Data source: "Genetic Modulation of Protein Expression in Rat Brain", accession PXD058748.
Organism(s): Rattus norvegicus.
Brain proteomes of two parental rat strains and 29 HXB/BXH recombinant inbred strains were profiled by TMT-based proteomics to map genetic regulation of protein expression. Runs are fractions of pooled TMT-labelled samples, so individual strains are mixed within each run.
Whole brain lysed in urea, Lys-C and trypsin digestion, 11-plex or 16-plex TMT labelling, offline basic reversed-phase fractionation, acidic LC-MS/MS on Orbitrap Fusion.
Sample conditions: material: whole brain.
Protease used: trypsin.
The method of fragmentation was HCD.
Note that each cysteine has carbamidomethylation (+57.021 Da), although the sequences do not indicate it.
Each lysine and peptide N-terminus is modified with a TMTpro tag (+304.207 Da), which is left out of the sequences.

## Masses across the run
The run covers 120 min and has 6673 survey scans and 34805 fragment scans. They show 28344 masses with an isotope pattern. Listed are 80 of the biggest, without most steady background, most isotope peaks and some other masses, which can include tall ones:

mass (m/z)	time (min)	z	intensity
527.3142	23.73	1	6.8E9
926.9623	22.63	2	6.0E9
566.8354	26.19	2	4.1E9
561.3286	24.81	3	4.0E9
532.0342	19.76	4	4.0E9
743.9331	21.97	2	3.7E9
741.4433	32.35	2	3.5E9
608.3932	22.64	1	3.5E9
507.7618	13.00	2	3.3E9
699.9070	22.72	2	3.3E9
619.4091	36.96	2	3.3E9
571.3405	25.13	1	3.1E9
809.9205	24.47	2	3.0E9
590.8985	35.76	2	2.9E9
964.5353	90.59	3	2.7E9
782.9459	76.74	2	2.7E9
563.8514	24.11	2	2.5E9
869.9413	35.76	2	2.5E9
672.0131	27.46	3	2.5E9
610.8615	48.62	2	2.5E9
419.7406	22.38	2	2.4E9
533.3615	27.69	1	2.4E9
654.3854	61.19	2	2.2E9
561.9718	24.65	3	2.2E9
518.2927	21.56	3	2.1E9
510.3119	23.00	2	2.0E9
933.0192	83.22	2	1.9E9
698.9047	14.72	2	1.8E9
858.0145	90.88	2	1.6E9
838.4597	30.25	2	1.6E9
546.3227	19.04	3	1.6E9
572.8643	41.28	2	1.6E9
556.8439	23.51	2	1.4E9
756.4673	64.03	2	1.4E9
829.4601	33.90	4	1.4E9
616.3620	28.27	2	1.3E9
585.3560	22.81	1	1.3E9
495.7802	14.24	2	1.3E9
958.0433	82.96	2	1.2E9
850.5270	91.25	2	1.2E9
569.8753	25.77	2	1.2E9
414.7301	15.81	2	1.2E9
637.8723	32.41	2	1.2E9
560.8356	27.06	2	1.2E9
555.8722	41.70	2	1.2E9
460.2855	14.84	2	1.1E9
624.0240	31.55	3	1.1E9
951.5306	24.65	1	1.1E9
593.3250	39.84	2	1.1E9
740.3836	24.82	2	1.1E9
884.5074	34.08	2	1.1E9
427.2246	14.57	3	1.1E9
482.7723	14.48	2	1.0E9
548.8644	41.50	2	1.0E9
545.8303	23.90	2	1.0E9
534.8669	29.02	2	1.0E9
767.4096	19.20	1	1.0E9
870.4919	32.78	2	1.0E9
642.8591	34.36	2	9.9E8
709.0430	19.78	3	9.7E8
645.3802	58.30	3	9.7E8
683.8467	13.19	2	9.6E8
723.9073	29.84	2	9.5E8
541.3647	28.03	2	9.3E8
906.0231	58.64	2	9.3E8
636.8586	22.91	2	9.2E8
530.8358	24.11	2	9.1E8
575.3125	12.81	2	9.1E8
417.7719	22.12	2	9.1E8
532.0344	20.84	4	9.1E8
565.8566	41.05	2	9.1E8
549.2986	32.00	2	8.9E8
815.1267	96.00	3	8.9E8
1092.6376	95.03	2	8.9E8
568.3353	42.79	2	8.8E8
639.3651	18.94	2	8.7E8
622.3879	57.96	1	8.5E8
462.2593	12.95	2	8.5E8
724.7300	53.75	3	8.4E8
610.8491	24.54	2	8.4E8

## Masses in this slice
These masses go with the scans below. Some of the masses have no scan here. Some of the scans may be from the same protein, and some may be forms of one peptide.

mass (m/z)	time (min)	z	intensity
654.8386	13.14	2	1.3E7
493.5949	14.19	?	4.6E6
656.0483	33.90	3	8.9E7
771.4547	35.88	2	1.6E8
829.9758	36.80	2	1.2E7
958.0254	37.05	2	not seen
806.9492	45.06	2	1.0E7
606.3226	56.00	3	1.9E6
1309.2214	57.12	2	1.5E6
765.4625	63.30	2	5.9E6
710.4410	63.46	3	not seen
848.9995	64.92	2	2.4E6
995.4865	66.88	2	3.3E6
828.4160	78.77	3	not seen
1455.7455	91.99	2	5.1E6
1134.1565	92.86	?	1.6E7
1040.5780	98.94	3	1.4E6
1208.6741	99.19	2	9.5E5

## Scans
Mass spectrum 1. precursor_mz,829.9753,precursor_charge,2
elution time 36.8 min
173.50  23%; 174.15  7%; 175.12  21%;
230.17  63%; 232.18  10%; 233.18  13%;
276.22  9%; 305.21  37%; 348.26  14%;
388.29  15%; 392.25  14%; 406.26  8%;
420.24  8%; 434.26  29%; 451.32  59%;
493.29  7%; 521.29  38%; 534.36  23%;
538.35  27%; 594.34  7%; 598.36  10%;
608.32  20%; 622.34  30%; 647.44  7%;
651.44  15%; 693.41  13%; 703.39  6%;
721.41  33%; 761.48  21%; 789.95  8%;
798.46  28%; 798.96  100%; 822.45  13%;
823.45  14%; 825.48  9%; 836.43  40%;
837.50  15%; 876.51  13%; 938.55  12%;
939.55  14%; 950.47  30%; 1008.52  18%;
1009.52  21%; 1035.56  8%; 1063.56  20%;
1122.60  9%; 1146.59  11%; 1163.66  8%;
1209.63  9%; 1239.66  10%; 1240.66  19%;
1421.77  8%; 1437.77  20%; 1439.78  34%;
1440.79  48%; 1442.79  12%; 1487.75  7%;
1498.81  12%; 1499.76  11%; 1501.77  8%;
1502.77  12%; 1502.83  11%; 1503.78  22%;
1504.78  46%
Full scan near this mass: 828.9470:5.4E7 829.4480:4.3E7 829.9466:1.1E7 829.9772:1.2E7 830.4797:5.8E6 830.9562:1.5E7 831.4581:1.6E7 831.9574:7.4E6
Putative peptide: SETVTGELSK (confidence 99%)
Fragment annotation:
| m/z | ion |
|---|---|
| 305.21 | cleaved tag |
| 392.25 | b1 |
| 451.32 | y1 |
| 493.29 | a2 |
| 521.29 | b2 |
| 538.35 | y2 |
| 594.34 | a3 |
| 622.34 | b3 |
| 651.44 | y3 |
| 693.41 | a4 |
| 703.39 | b4-H2O |
| 721.41 | b4 |
| 822.45 | b5 |
| 837.50 | y5 |
| 938.55 | y6 |
| 939.55 | y6 13C |
| 1008.52 | b7 |
| 1009.52 | b7 13C |
Looks chimeric with: ESSIDNLM[+15.9949]K, charge 2, m/z 830.96; its peaks: y2 598.36, b3 608.32, y4 825.48, b5 836.43, b6 950.47, b7 1063.56

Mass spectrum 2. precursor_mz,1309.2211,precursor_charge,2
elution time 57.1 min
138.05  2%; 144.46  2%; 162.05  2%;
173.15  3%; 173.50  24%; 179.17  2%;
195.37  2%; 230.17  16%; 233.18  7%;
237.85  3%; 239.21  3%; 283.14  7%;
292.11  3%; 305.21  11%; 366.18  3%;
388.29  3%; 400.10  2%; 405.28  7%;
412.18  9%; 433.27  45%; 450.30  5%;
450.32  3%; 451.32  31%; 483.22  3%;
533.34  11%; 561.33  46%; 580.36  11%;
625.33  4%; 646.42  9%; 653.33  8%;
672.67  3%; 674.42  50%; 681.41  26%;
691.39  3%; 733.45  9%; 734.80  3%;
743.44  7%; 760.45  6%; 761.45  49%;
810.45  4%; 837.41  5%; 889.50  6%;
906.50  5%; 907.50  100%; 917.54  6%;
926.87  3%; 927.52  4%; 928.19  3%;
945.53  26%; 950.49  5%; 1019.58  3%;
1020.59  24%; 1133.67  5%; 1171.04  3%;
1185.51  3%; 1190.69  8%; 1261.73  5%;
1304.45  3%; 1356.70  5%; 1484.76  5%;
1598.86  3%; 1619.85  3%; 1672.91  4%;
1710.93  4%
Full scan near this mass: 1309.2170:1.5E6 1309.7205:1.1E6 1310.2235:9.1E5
Putative peptide: QQLSPSPGQEAGILPETEK (confidence 99%)
Fragment annotation:
| m/z | ion |
|---|---|
| 283.14 | int(PGQ) |
| 305.21 | cleaved tag |
| 405.28 | a1 |
| 412.18 | int(PGQE) |
| 433.27 | b1 |
| 451.32 | y1 |
| 483.22 | int(PGQEA) |
| 533.34 | a2 |
| 561.33 | b2 |
| 580.36 | y2 |
| 646.42 | a3 |
| 674.42 | b3 |
| 681.41 | y3 |
| 733.45 | a4 |
| 743.44 | b4-H2O |
| 761.45 | b4 |
| 810.45 | y4 |
| 889.50 | y5-H2O |
| 907.50 | y5 |
| 917.54 | a6 |
| 927.52 | b6-H2O |
| 945.53 | b6 |
| 1020.59 | y6 |
| 1133.67 | y7 |
| 1190.69 | y8 |
| 1261.73 | y9 |
| 1356.70 | b10 |
| 1484.76 | b12 |
| 1672.91 | y13 |
| 1710.93 | b14 |

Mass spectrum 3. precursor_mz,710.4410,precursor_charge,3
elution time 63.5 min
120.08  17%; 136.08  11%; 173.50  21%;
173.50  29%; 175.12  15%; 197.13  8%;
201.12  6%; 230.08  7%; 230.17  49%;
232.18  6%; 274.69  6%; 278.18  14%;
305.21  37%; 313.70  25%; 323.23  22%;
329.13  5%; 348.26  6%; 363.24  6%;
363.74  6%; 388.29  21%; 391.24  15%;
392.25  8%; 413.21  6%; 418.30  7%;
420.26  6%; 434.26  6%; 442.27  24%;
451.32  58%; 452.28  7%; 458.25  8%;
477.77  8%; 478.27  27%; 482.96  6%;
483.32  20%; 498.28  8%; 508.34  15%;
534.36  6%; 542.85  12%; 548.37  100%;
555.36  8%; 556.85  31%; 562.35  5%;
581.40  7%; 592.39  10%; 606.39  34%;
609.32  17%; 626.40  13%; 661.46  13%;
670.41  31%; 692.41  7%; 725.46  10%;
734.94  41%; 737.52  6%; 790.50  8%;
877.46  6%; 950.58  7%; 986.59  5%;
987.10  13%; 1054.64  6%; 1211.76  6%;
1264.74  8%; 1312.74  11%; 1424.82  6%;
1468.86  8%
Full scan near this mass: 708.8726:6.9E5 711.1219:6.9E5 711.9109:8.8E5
Putative peptide: KVEFVQELPK (confidence 99%)
Fragment annotation:
| m/z | ion |
|---|---|
| 120.08 | Imm-F |
| 274.69 | y2(2+) |
| 305.21 | cleaved tag |
| 451.32 | y1 |
| 483.32 | b3(2+) |
| 548.37 | y2 |
| 556.85 | b4(2+) |
| 606.39 | b5(2+) |
| 661.46 | y3 |
| 670.41 | b6(2+) |
| 734.94 | b7(2+) |
| 737.52 | b1 |
| 790.50 | y4 |
| 1211.76 | b5 |
| 1468.86 | b7 |

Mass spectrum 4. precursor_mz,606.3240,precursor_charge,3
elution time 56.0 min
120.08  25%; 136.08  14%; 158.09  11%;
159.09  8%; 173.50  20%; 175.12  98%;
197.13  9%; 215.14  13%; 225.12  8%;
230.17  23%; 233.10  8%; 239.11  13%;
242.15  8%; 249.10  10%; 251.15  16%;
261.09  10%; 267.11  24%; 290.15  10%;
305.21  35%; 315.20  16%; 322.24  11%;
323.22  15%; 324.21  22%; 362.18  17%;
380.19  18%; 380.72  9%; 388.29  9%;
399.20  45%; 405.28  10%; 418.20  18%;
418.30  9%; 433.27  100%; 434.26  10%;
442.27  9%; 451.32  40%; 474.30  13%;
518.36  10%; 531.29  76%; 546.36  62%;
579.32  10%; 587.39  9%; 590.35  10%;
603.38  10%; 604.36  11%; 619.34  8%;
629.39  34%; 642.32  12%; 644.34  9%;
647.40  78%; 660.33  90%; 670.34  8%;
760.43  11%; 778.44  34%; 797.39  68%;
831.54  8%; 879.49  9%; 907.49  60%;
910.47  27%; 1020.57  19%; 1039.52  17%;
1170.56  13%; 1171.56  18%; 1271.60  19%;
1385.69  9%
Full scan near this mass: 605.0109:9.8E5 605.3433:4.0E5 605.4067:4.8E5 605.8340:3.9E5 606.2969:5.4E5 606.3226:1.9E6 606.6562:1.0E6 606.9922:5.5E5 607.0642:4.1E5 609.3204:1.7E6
Putative peptide: QLTMELHELQDR (confidence 99%)
Fragment annotation:
| m/z | ion |
|---|---|
| 158.09 | y1-NH3 |
| 175.12 | y1 |
| 197.13 | int(LT-H2O) |
| 215.14 | int(LT) |
| 233.10 | int(TM) |
| 239.11 | int(HE-CO) |
| 242.15 | int(LQ) |
| 249.10 | int(HE-H2O) |
| 251.15 | int(LH) |
| 261.09 | int(ME) |
| 267.11 | int(HE) |
| 290.15 | y2 |
| 305.21 | cleaved tag |
| 362.18 | int(ELH-H2O) |
| 380.19 | int(ELH) |
| 399.20 | y6(2+) |
| 405.28 | a1 |
| 418.20 | y3 |
| 433.27 | b1 |
| 518.36 | a2 |
| 531.29 | y4 |
| 546.36 | b2 |
| 579.32 | b7(2+) |
| 629.39 | b3-H2O |
| 642.32 | y5-H2O |
| 647.40 | b3 |
| 660.33 | y5 |
| 760.43 | b4-H2O |
| 778.44 | b4 |
| 797.39 | y6 |
| 879.49 | a5 |
| 907.49 | b5 |
| 910.47 | y7 |
| 1020.57 | b6 |
| 1039.52 | y8 |
| 1170.56 | y9 |
| 1171.56 | y9 13C |
| 1271.60 | y10 |

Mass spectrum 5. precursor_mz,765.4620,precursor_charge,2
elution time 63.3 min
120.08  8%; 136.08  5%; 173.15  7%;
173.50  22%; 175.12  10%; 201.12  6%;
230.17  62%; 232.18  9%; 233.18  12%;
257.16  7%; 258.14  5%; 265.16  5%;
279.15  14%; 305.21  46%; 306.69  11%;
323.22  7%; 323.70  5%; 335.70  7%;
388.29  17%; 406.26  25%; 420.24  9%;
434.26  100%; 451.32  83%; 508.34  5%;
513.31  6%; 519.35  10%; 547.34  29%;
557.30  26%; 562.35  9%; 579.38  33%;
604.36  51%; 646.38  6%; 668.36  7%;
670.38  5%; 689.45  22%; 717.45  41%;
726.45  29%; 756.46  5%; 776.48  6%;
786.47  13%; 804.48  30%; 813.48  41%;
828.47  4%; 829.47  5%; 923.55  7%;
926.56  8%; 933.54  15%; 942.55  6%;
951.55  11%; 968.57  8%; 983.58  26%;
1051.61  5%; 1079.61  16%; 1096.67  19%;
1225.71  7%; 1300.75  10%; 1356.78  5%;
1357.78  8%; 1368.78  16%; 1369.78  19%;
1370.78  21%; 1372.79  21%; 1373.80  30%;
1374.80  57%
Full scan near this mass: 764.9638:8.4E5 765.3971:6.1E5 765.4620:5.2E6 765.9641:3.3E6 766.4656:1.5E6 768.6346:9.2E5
Putative peptide: ELGLSFQK (confidence 99%)
Fragment annotation:
| m/z | ion |
|---|---|
| 120.08 | Imm-F |
| 201.12 | int(LS) |
| 258.14 | int(GLS) |
| 305.21 | cleaved tag |
| 406.26 | a1 |
| 434.26 | b1 |
| 451.32 | y1 |
| 519.35 | a2 |
| 547.34 | b2 |
| 562.35 | y2-NH3 |
| 579.38 | y2 |
| 604.36 | b3 |
| 689.45 | a4 |
| 717.45 | b4 |
| 726.45 | y3 |
| 756.46 | parent-H2O(2+) |
| 776.48 | a5 |
| 786.47 | b5-H2O |
| 804.48 | b5 |
| 813.48 | y4 |
| 923.55 | a6 |
| 926.56 | y5 |
| 933.54 | b6-H2O |
| 951.55 | b6 |
| 983.58 | y6 |
| 1051.61 | a7 |
| 1079.61 | b7 |
| 1096.67 | y7 |

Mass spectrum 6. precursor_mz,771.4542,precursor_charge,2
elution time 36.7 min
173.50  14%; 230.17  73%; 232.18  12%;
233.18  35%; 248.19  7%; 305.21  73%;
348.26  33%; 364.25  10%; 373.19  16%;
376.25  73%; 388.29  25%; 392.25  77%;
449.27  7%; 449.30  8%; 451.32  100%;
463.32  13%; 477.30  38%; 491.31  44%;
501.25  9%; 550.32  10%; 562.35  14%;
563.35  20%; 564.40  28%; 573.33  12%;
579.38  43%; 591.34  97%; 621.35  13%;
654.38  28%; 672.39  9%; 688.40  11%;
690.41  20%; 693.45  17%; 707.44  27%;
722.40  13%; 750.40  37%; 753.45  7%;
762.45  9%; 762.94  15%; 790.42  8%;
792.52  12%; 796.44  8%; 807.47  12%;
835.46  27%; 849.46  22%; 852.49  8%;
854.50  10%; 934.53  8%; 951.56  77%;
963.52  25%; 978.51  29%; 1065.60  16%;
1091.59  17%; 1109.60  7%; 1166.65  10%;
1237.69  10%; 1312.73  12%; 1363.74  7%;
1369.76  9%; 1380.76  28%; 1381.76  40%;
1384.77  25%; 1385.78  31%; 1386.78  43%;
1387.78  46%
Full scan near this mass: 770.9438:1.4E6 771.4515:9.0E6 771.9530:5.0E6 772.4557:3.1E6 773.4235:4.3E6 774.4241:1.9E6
Putative peptide: ATNPFQQK (confidence 90%)
Fragment annotation:
| m/z | ion |
|---|---|
| 305.21 | cleaved tag |
| 348.26 | a1 |
| 373.19 | int(PFQ) |
| 376.25 | b1 |
| 449.30 | a2 |
| 451.32 | y1 |
| 477.30 | b2 |
| 501.25 | int(PFQQ) |
| 562.35 | y2-NH3 |
| 563.35 | a3 |
| 573.33 | b3-H2O |
| 579.38 | y2 |
| 591.34 | b3 |
| 688.40 | b4 |
| 690.41 | y3-NH3 |
| 707.44 | y3 |
| 762.45 | parent-H2O(2+) |
| 762.94 | parent-NH3(2+) |
| 807.47 | a5 |
| 835.46 | b5 |
| 854.50 | y4 |
| 934.53 | y5-NH3 |
| 951.56 | y5 |
| 963.52 | b6 |
| 1065.60 | y6 |
| 1091.59 | b7 |
| 1166.65 | y7 |

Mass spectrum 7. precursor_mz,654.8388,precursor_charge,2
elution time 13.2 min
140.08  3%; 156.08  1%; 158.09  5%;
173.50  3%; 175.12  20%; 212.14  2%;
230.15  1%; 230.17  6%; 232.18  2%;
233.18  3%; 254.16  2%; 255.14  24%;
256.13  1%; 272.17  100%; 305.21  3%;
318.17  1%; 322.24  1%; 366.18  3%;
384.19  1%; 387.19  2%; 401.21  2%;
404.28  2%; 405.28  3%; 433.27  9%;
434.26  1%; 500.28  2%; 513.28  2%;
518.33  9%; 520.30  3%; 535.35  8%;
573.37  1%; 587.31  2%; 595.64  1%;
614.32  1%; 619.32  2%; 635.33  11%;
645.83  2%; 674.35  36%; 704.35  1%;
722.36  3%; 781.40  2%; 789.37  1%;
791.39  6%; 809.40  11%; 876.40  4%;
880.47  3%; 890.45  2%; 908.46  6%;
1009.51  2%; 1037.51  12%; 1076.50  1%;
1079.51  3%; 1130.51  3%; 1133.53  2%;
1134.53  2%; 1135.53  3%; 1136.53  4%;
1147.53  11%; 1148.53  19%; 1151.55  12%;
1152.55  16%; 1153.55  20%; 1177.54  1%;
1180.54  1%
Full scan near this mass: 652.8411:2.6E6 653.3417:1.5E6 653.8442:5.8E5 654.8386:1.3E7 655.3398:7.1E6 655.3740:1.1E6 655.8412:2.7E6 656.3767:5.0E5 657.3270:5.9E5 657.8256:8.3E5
Putative peptide: QSDSSVEPR (confidence 99%)
Fragment annotation:
| m/z | ion |
|---|---|
| 158.09 | y1-NH3 |
| 175.12 | y1 |
| 254.16 | y2-H2O |
| 255.14 | y2-NH3 |
| 272.17 | y2 |
| 305.21 | cleaved tag |
| 384.19 | y3-NH3 |
| 401.21 | y3 |
| 405.28 | a1 |
| 433.27 | b1 |
| 500.28 | y4 |
| 520.30 | b2 |
| 587.31 | y5 |
| 635.33 | b3 |
| 645.83 | parent-H2O(2+) |
| 674.35 | y6 |
| 704.35 | b4-H2O |
| 722.36 | b4 |
| 781.40 | a5 |
| 789.37 | y7 |
| 791.39 | b5-H2O |
| 809.40 | b5 |
| 876.40 | y8 |
| 880.47 | a6 |
| 890.45 | b6-H2O |
| 908.46 | b6 |
| 1009.51 | a7 |
| 1037.51 | b7 |

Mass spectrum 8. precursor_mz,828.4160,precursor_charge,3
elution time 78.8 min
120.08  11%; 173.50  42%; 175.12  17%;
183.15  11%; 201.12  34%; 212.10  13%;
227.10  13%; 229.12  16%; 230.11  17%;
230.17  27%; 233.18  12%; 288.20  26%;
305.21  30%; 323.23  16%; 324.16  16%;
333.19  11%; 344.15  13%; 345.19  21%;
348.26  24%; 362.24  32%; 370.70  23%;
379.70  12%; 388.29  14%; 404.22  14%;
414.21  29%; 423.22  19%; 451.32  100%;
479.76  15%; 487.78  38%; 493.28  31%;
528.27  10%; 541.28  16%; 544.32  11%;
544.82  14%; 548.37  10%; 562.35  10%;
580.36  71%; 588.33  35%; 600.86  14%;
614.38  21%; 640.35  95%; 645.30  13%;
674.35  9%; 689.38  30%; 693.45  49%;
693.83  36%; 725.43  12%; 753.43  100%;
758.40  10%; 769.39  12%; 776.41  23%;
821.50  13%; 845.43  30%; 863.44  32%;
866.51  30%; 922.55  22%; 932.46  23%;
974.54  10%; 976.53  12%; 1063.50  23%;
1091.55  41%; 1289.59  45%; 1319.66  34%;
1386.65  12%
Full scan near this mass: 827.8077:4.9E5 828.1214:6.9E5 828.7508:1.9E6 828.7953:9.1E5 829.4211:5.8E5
Putative peptide: GMFLISSGPPEMYEVHAASR (confidence 99%)
Fragment annotation:
| m/z | ion |
|---|---|
| 120.08 | Imm-F |
| 175.12 | y1 |
| 212.10 | int(AAS-H2O) |
| 230.11 | int(AAS) |
| 305.21 | cleaved tag |
| 324.16 | int(PPE) |
| 333.19 | y3 |
| 362.24 | b1 |
| 404.22 | y4 |
| 493.28 | b2 |
| 541.28 | y5 |
| 640.35 | b3 |
| 645.30 | y11(2+) |
| 693.83 | y12(2+) |
| 725.43 | a4 |
| 753.43 | b4 |
| 769.39 | y7 |
| 866.51 | b5 |
| 932.46 | y8 |
| 1063.50 | y9 |
| 1289.59 | y11 |
| 1386.65 | y12 |
Looks chimeric with: GPETSSLDLDIQTQLEK, charge 3, m/z 828.12; its peaks: y1 451.32, y2 580.36, b3 588.33, b4 689.38, y3 693.45, b5 776.41, y4 821.50, b6 863.44, y5 922.55, b7 976.53, b8 1091.55, b10 1319.66

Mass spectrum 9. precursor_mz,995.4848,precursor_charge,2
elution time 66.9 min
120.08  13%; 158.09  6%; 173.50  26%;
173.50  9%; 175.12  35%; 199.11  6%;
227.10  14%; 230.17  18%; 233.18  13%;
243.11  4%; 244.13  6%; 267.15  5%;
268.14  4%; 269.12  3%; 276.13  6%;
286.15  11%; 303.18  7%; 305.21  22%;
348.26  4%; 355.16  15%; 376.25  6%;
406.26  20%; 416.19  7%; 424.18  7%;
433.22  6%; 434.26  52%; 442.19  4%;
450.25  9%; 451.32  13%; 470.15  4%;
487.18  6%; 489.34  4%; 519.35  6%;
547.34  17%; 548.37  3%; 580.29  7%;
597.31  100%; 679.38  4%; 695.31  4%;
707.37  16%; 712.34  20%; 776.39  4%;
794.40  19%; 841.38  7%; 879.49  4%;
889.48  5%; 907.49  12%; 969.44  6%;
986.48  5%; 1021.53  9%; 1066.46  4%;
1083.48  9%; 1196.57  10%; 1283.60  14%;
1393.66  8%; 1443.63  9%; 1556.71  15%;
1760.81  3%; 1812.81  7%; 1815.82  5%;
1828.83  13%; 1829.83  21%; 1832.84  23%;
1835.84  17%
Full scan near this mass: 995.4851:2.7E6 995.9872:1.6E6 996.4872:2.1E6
Putative peptide: ELCSLNQEDFFQR (confidence 99%)
Fragment annotation:
| m/z | ion |
|---|---|
| 120.08 | Imm-F |
| 158.09 | y1-NH3 |
| 175.12 | y1 |
| 243.11 | int(NQ) |
| 276.13 | int(FQ) |
| 286.15 | y2-NH3 |
| 303.18 | y2 |
| 305.21 | cleaved tag |
| 406.26 | a1 |
| 433.22 | y3-NH3 |
| 434.26 | b1 |
| 450.25 | y3 |
| 487.18 | int(NQED) |
| 519.35 | a2 |
| 547.34 | b2 |
| 580.29 | y4-NH3 |
| 597.31 | y4 |
| 679.38 | a3 |
| 695.31 | y5-NH3 |
| 707.37 | b3 |
| 712.34 | y5 |
| 776.39 | b4-H2O |
| 794.40 | b4 |
| 841.38 | y6 |
| 879.49 | a5 |
| 889.48 | b5-H2O |
| 907.49 | b5 |
| 969.44 | y7 |
| 986.48 | parent-H2O(2+) |
| 1021.53 | b6 |
| 1066.46 | y8-NH3 |
| 1083.48 | y8 |
| 1196.57 | y9 |
| 1283.60 | y10 |
| 1393.66 | b9 |
| 1443.63 | y11 |
| 1556.71 | y12 |

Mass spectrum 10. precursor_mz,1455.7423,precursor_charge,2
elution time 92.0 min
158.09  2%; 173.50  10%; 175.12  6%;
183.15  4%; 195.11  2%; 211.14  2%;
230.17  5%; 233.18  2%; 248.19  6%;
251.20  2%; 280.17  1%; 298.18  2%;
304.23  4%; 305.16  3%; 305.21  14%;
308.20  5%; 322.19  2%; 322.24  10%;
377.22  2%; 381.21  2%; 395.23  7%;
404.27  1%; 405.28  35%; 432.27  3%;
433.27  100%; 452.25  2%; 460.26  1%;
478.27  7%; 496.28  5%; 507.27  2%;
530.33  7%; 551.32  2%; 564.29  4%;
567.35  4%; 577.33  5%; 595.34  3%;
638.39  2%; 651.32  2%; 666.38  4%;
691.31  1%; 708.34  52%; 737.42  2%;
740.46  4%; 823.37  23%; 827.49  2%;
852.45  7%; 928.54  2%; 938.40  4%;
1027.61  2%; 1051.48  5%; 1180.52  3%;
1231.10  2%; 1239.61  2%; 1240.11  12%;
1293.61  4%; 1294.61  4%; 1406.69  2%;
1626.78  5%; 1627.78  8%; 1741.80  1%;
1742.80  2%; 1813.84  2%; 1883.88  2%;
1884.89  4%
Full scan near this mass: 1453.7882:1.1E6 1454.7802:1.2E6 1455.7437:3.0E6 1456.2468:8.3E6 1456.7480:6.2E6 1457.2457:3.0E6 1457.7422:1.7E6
Putative peptide: QPPLSTVAADGYILELDDGSGGQFR (confidence 99%)
Fragment annotation:
| m/z | ion |
|---|---|
| 158.09 | y1-NH3 |
| 175.12 | y1 |
| 183.15 | int(PL-CO) |
| 195.11 | int(PP) |
| 211.14 | int(PL) |
| 280.17 | int(PLS-H2O) |
| 298.18 | int(PLS) |
| 305.16 | y2-NH3 |
| 305.21 | cleaved tag |
| 308.20 | int(PPL) |
| 322.19 | y2 |
| 395.23 | int(PPLS) |
| 405.28 | a1 |
| 433.27 | b1 |
| 496.28 | int(PPLST) |
| 507.27 | y4 |
| 530.33 | b2 |
| 564.29 | y5 |
| 595.34 | int(PPLSTV) |
| 651.32 | y6 |
| 691.31 | y7-NH3 |
| 708.34 | y7 |
| 740.46 | b4 |
| 823.37 | y8 |
| 827.49 | b5 |
| 928.54 | b6 |
| 938.40 | y9 |
| 1027.61 | b7 |
| 1051.48 | y10 |
| 1180.52 | y11 |
| 1231.10 | y24-NH3(2+) |
| 1239.61 | y24(2+) |
| 1293.61 | y12 |
| 1294.61 | y12 13C |
| 1406.69 | y13 |
| 1626.78 | y15 |
| 1627.78 | y15 13C |
| 1741.80 | y16 |
| 1742.80 | y16 13C |
| 1883.88 | y18 |
| 1884.89 | y18 13C |

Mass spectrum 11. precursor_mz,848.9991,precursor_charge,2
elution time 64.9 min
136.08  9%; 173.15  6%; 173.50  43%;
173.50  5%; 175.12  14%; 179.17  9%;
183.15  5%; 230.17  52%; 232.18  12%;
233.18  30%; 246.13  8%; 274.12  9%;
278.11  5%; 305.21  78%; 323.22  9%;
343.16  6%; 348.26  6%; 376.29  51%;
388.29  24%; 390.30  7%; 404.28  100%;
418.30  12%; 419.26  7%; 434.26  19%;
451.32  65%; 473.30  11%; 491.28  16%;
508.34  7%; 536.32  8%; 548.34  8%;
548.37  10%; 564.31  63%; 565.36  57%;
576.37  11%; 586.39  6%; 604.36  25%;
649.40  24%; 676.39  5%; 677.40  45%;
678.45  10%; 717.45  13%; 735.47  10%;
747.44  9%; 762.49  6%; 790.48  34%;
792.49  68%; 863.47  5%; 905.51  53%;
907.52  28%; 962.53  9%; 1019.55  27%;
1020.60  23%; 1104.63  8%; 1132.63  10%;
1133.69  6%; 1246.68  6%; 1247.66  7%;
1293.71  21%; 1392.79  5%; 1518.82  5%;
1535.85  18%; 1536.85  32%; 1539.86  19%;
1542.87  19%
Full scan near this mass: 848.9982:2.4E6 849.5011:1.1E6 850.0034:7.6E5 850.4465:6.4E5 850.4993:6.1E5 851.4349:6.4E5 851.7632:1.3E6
Putative peptide: VCILDGGINK (confidence 99%)
Fragment annotation:
| m/z | ion |
|---|---|
| 246.13 | int(CI-CO) |
| 274.12 | int(CI) |
| 305.21 | cleaved tag |
| 343.16 | int(LDGG) |
| 376.29 | a1 |
| 404.28 | b1 |
| 451.32 | y1 |
| 536.32 | a2 |
| 548.34 | y2-NH3 |
| 564.31 | b2 |
| 565.36 | y2 |
| 649.40 | a3 |
| 677.40 | b3 |
| 678.45 | y3 |
| 735.47 | y4 |
| 762.49 | a4 |
| 790.48 | b4 |
| 792.49 | y5 |
| 905.51 | b5 |
| 907.52 | y6 |
| 962.53 | b6 |
| 1019.55 | b7 |
| 1020.60 | y7 |
| 1104.63 | a8 |
| 1132.63 | b8 |
| 1133.69 | y8 |
| 1246.68 | b9 |
| 1293.71 | y9 |

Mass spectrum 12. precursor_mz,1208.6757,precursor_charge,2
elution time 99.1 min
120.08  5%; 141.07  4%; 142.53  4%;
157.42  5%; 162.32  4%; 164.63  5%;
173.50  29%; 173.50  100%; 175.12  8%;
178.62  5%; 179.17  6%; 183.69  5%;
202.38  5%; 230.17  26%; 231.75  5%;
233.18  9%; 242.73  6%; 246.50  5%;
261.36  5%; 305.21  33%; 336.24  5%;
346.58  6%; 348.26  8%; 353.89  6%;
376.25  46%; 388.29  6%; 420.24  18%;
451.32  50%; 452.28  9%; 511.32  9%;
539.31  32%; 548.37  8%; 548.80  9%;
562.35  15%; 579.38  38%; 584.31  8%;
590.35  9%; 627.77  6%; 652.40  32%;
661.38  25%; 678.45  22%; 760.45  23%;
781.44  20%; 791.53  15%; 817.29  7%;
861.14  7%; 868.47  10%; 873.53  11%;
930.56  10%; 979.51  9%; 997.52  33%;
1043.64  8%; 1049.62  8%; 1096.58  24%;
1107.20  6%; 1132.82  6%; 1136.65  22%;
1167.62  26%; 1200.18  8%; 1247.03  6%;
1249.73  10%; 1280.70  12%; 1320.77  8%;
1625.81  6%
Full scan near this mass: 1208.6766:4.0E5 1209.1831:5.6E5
Putative peptide: AYLESEVAISEELVQK (confidence 99%)
Fragment annotation:
| m/z | ion |
|---|---|
| 305.21 | cleaved tag |
| 348.26 | a1 |
| 376.25 | b1 |
| 451.32 | y1 |
| 511.32 | a2 |
| 539.31 | b2 |
| 562.35 | y2-NH3 |
| 579.38 | y2 |
| 652.40 | b3 |
| 678.45 | y3 |
| 781.44 | b4 |
| 791.53 | y4 |
| 868.47 | b5 |
| 979.51 | b6-H2O |
| 997.52 | b6 |
| 1049.62 | y6 |
| 1096.58 | b7 |
| 1136.65 | y7 |
| 1167.62 | b8 |
| 1249.73 | y8 |
| 1280.70 | b9 |
| 1320.77 | y9 |
| 1625.81 | b12 |

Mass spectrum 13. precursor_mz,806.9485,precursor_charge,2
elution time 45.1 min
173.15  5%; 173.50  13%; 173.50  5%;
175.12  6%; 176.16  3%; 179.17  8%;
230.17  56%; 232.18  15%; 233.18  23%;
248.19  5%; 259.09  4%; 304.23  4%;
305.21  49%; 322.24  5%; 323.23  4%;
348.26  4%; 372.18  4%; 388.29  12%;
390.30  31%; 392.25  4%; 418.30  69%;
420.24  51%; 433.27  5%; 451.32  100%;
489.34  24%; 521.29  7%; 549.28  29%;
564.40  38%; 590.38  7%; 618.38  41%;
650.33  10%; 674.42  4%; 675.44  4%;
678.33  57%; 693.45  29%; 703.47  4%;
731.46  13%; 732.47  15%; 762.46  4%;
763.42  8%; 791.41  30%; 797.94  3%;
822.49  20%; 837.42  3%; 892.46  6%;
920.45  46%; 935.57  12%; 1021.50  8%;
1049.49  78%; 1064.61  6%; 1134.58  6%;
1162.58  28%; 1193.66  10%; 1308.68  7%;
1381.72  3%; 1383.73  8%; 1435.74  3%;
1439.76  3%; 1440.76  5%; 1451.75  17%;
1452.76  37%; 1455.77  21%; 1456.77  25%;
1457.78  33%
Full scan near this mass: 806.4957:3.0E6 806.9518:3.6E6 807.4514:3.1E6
Putative peptide: DEELEEIK (confidence 99%)
Fragment annotation:
| m/z | ion |
|---|---|
| 259.09 | int(EE) |
| 305.21 | cleaved tag |
| 372.18 | int(EEL) |
| 392.25 | a1 |
| 420.24 | b1 |
| 451.32 | y1 |
| 521.29 | a2 |
| 549.28 | b2 |
| 564.40 | y2 |
| 650.33 | a3 |
| 675.44 | y3-H2O |
| 678.33 | b3 |
| 693.45 | y3 |
| 763.42 | a4 |
| 791.41 | b4 |
| 797.94 | parent-H2O(2+) |
| 822.49 | y4 |
| 892.46 | a5 |
| 920.45 | b5 |
| 935.57 | y5 |
| 1021.50 | a6 |
| 1049.49 | b6 |
| 1064.61 | y6 |
| 1134.58 | a7 |
| 1162.58 | b7 |
| 1193.66 | y7 |

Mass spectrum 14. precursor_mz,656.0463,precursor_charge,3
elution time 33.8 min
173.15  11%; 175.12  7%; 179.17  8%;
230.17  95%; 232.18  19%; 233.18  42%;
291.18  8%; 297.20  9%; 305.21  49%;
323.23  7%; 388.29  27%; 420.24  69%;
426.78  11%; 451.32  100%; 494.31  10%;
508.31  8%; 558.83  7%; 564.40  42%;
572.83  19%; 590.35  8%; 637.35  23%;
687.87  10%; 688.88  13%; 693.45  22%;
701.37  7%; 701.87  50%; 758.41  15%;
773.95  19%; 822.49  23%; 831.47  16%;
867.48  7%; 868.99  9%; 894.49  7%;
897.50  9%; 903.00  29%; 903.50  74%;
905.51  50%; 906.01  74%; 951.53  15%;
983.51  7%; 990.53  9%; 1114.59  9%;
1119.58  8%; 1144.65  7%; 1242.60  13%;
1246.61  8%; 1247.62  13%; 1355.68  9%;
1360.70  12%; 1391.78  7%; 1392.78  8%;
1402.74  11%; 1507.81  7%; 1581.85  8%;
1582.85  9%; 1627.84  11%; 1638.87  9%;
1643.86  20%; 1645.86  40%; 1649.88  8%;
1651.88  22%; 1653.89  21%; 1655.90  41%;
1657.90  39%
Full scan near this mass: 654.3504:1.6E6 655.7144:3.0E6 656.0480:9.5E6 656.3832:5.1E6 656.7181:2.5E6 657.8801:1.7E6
Putative peptide: DKYEEEIK (confidence 99%)
Fragment annotation:
| m/z | ion |
|---|---|
| 305.21 | cleaved tag |
| 420.24 | b1 |
| 426.78 | b2(2+) |
| 451.32 | y1 |
| 508.31 | b3(2+) |
| 564.40 | y2 |
| 572.83 | b4(2+) |
| 637.35 | b5(2+) |
| 693.45 | y3 |
| 701.87 | b6(2+) |
| 758.41 | b7(2+) |
| 773.95 | y7(2+) |
| 822.49 | y4 |
| 951.53 | y5 |
| 1114.59 | y6 |
| 1144.65 | b4 |
| 1402.74 | b6 |

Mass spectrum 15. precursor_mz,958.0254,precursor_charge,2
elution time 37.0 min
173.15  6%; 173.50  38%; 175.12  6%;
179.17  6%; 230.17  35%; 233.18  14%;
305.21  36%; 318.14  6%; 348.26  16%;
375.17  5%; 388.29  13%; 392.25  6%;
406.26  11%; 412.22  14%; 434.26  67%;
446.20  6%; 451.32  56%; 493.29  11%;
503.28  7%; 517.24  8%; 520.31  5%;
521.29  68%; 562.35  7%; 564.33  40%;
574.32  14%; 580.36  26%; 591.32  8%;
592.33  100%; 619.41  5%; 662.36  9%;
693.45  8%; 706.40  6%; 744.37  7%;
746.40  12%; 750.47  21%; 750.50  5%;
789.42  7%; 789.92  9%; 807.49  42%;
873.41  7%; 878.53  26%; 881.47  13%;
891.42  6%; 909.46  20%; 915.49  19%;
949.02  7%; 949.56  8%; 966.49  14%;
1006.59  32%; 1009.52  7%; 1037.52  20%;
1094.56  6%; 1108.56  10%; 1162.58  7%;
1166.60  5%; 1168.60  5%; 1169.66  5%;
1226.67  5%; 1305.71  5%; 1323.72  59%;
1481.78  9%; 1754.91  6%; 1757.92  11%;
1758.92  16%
Putative peptide: ESAPGYGAAGGLEK (confidence 99%)
Fragment annotation:
| m/z | ion |
|---|---|
| 305.21 | cleaved tag |
| 318.14 | int(PGY) |
| 375.17 | int(PGYG) |
| 406.26 | a1 |
| 434.26 | b1 |
| 446.20 | int(PGYGA) |
| 451.32 | y1 |
| 493.29 | a2 |
| 503.28 | b2-H2O |
| 517.24 | int(PGYGAA) |
| 521.29 | b2 |
| 562.35 | y2-H2O |
| 564.33 | a3 |
| 574.32 | b3-H2O |
| 580.36 | y2 |
| 592.33 | b3 |
| 662.36 | y11(2+) |
| 693.45 | y3 |
| 746.40 | b5 |
| 750.47 | y4 |
| 807.49 | y5 |
| 878.53 | y6 |
| 881.47 | a6 |
| 909.46 | b6 |
| 949.02 | parent-H2O(2+) |
| 949.56 | y7 |
| 966.49 | b7 |
| 1006.59 | y8 |
| 1009.52 | a8 |
| 1037.52 | b8 |
| 1108.56 | b9 |
| 1226.67 | y10 |
| 1305.71 | y11-H2O |
| 1323.72 | y11 |
| 1481.78 | y13 |

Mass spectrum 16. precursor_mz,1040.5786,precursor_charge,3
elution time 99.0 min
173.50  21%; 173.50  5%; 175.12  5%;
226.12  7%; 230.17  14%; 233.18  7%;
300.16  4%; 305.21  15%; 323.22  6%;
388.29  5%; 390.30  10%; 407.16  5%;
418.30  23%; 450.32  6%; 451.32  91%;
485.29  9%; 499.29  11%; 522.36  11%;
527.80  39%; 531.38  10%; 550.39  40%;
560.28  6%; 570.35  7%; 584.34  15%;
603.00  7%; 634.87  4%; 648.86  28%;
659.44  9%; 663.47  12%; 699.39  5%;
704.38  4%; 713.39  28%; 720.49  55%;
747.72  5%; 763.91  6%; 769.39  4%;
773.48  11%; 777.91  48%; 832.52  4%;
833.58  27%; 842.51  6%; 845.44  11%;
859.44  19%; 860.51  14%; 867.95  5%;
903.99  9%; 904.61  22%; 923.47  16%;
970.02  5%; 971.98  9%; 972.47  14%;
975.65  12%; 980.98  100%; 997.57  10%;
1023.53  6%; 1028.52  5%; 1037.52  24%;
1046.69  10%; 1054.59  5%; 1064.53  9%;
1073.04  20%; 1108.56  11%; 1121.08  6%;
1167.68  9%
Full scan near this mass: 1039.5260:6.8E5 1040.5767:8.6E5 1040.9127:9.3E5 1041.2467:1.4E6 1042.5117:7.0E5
Putative peptide: ILQNSHGIEEEYQDLAAALGLVK (confidence 99%)
Fragment annotation:
| m/z | ion |
|---|---|
| 300.16 | int(GIE) |
| 305.21 | cleaved tag |
| 390.30 | a1 |
| 407.16 | int(YQD) |
| 418.30 | b1 |
| 451.32 | y1 |
| 499.29 | b6(2+) |
| 527.80 | b7(2+) |
| 531.38 | b2 |
| 550.39 | y2 |
| 584.34 | b8(2+) |
| 648.86 | b9(2+) |
| 659.44 | b3 |
| 663.47 | y3 |
| 704.38 | b10-H2O(2+) |
| 713.39 | b10(2+) |
| 720.49 | y4 |
| 769.39 | b11-NH3(2+) |
| 773.48 | b4 |
| 777.91 | b11(2+) |
| 832.52 | a5 |
| 833.58 | y5 |
| 842.51 | b5-H2O |
| 859.44 | b12(2+) |
| 860.51 | b5 |
| 903.99 | y14-NH3(2+) |
| 904.61 | y6 |
| 923.47 | b13(2+) |
| 971.98 | b14-H2O(2+) |
| 972.47 | b14-NH3(2+) |
| 975.65 | y7 |
| 980.98 | b14(2+) |
| 997.57 | b6 |
| 1028.52 | b15-H2O(2+) |
| 1037.52 | b15(2+) |
| 1046.69 | y8 |
| 1054.59 | b7 |
| 1064.53 | b16-NH3(2+) |
| 1073.04 | b16(2+) |
| 1108.56 | b17(2+) |
| 1167.68 | b8 |

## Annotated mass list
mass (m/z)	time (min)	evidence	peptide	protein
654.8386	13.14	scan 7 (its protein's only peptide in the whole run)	QSDSSVEPR	Slc35f6 (rests on one peptide)
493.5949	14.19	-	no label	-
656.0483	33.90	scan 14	DKYEEEIK	Tpm1 (or a close relative)
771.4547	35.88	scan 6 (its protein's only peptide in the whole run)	ATNPFQQK	Ttyh3 (rests on one peptide)
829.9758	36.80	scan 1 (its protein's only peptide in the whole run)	SETVTGELSK	Anks1b (rests on one peptide)
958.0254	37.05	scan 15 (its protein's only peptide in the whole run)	ESAPGYGAAGGLEK	Irs1 (rests on one peptide)
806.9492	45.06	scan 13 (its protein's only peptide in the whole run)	DEELEEIK	Chp1 (rests on one peptide)
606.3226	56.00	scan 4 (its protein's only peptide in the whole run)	QLTMELHELQDR	Trak2 (rests on one peptide)
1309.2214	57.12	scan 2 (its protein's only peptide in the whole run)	QQLSPSPGQEAGILPETEK	Cpeb4 (rests on one peptide)
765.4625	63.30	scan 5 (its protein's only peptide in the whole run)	ELGLSFQK	Pals1 (rests on one peptide)
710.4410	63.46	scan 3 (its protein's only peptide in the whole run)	KVEFVQELPK	Acsm4 (rests on one peptide)
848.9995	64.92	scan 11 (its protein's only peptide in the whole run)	VCILDGGINK	Tbck (rests on one peptide)
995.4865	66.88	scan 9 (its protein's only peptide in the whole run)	ELCSLNQEDFFQR	Gabpa (rests on one peptide)
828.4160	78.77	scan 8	GMFLISSGPPEMYEVHAASR	Arhgef2
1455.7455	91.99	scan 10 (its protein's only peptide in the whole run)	QPPLSTVAADGYILELDDGSGGQFR	Trim9 (rests on one peptide)
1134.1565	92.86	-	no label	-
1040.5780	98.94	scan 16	ILQNSHGIEEEYQDLAAALGLVK	Arhgef2
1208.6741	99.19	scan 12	AYLESEVAISEELVQK	Rtn4

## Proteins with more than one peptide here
- Scans 8 and 16: 2 peptides of Rho guanine nucleotide exchange factor 2 (Arhgef2, Q5FVC2). These scans cover residues 402-424 and 538-557 of its 985 residues.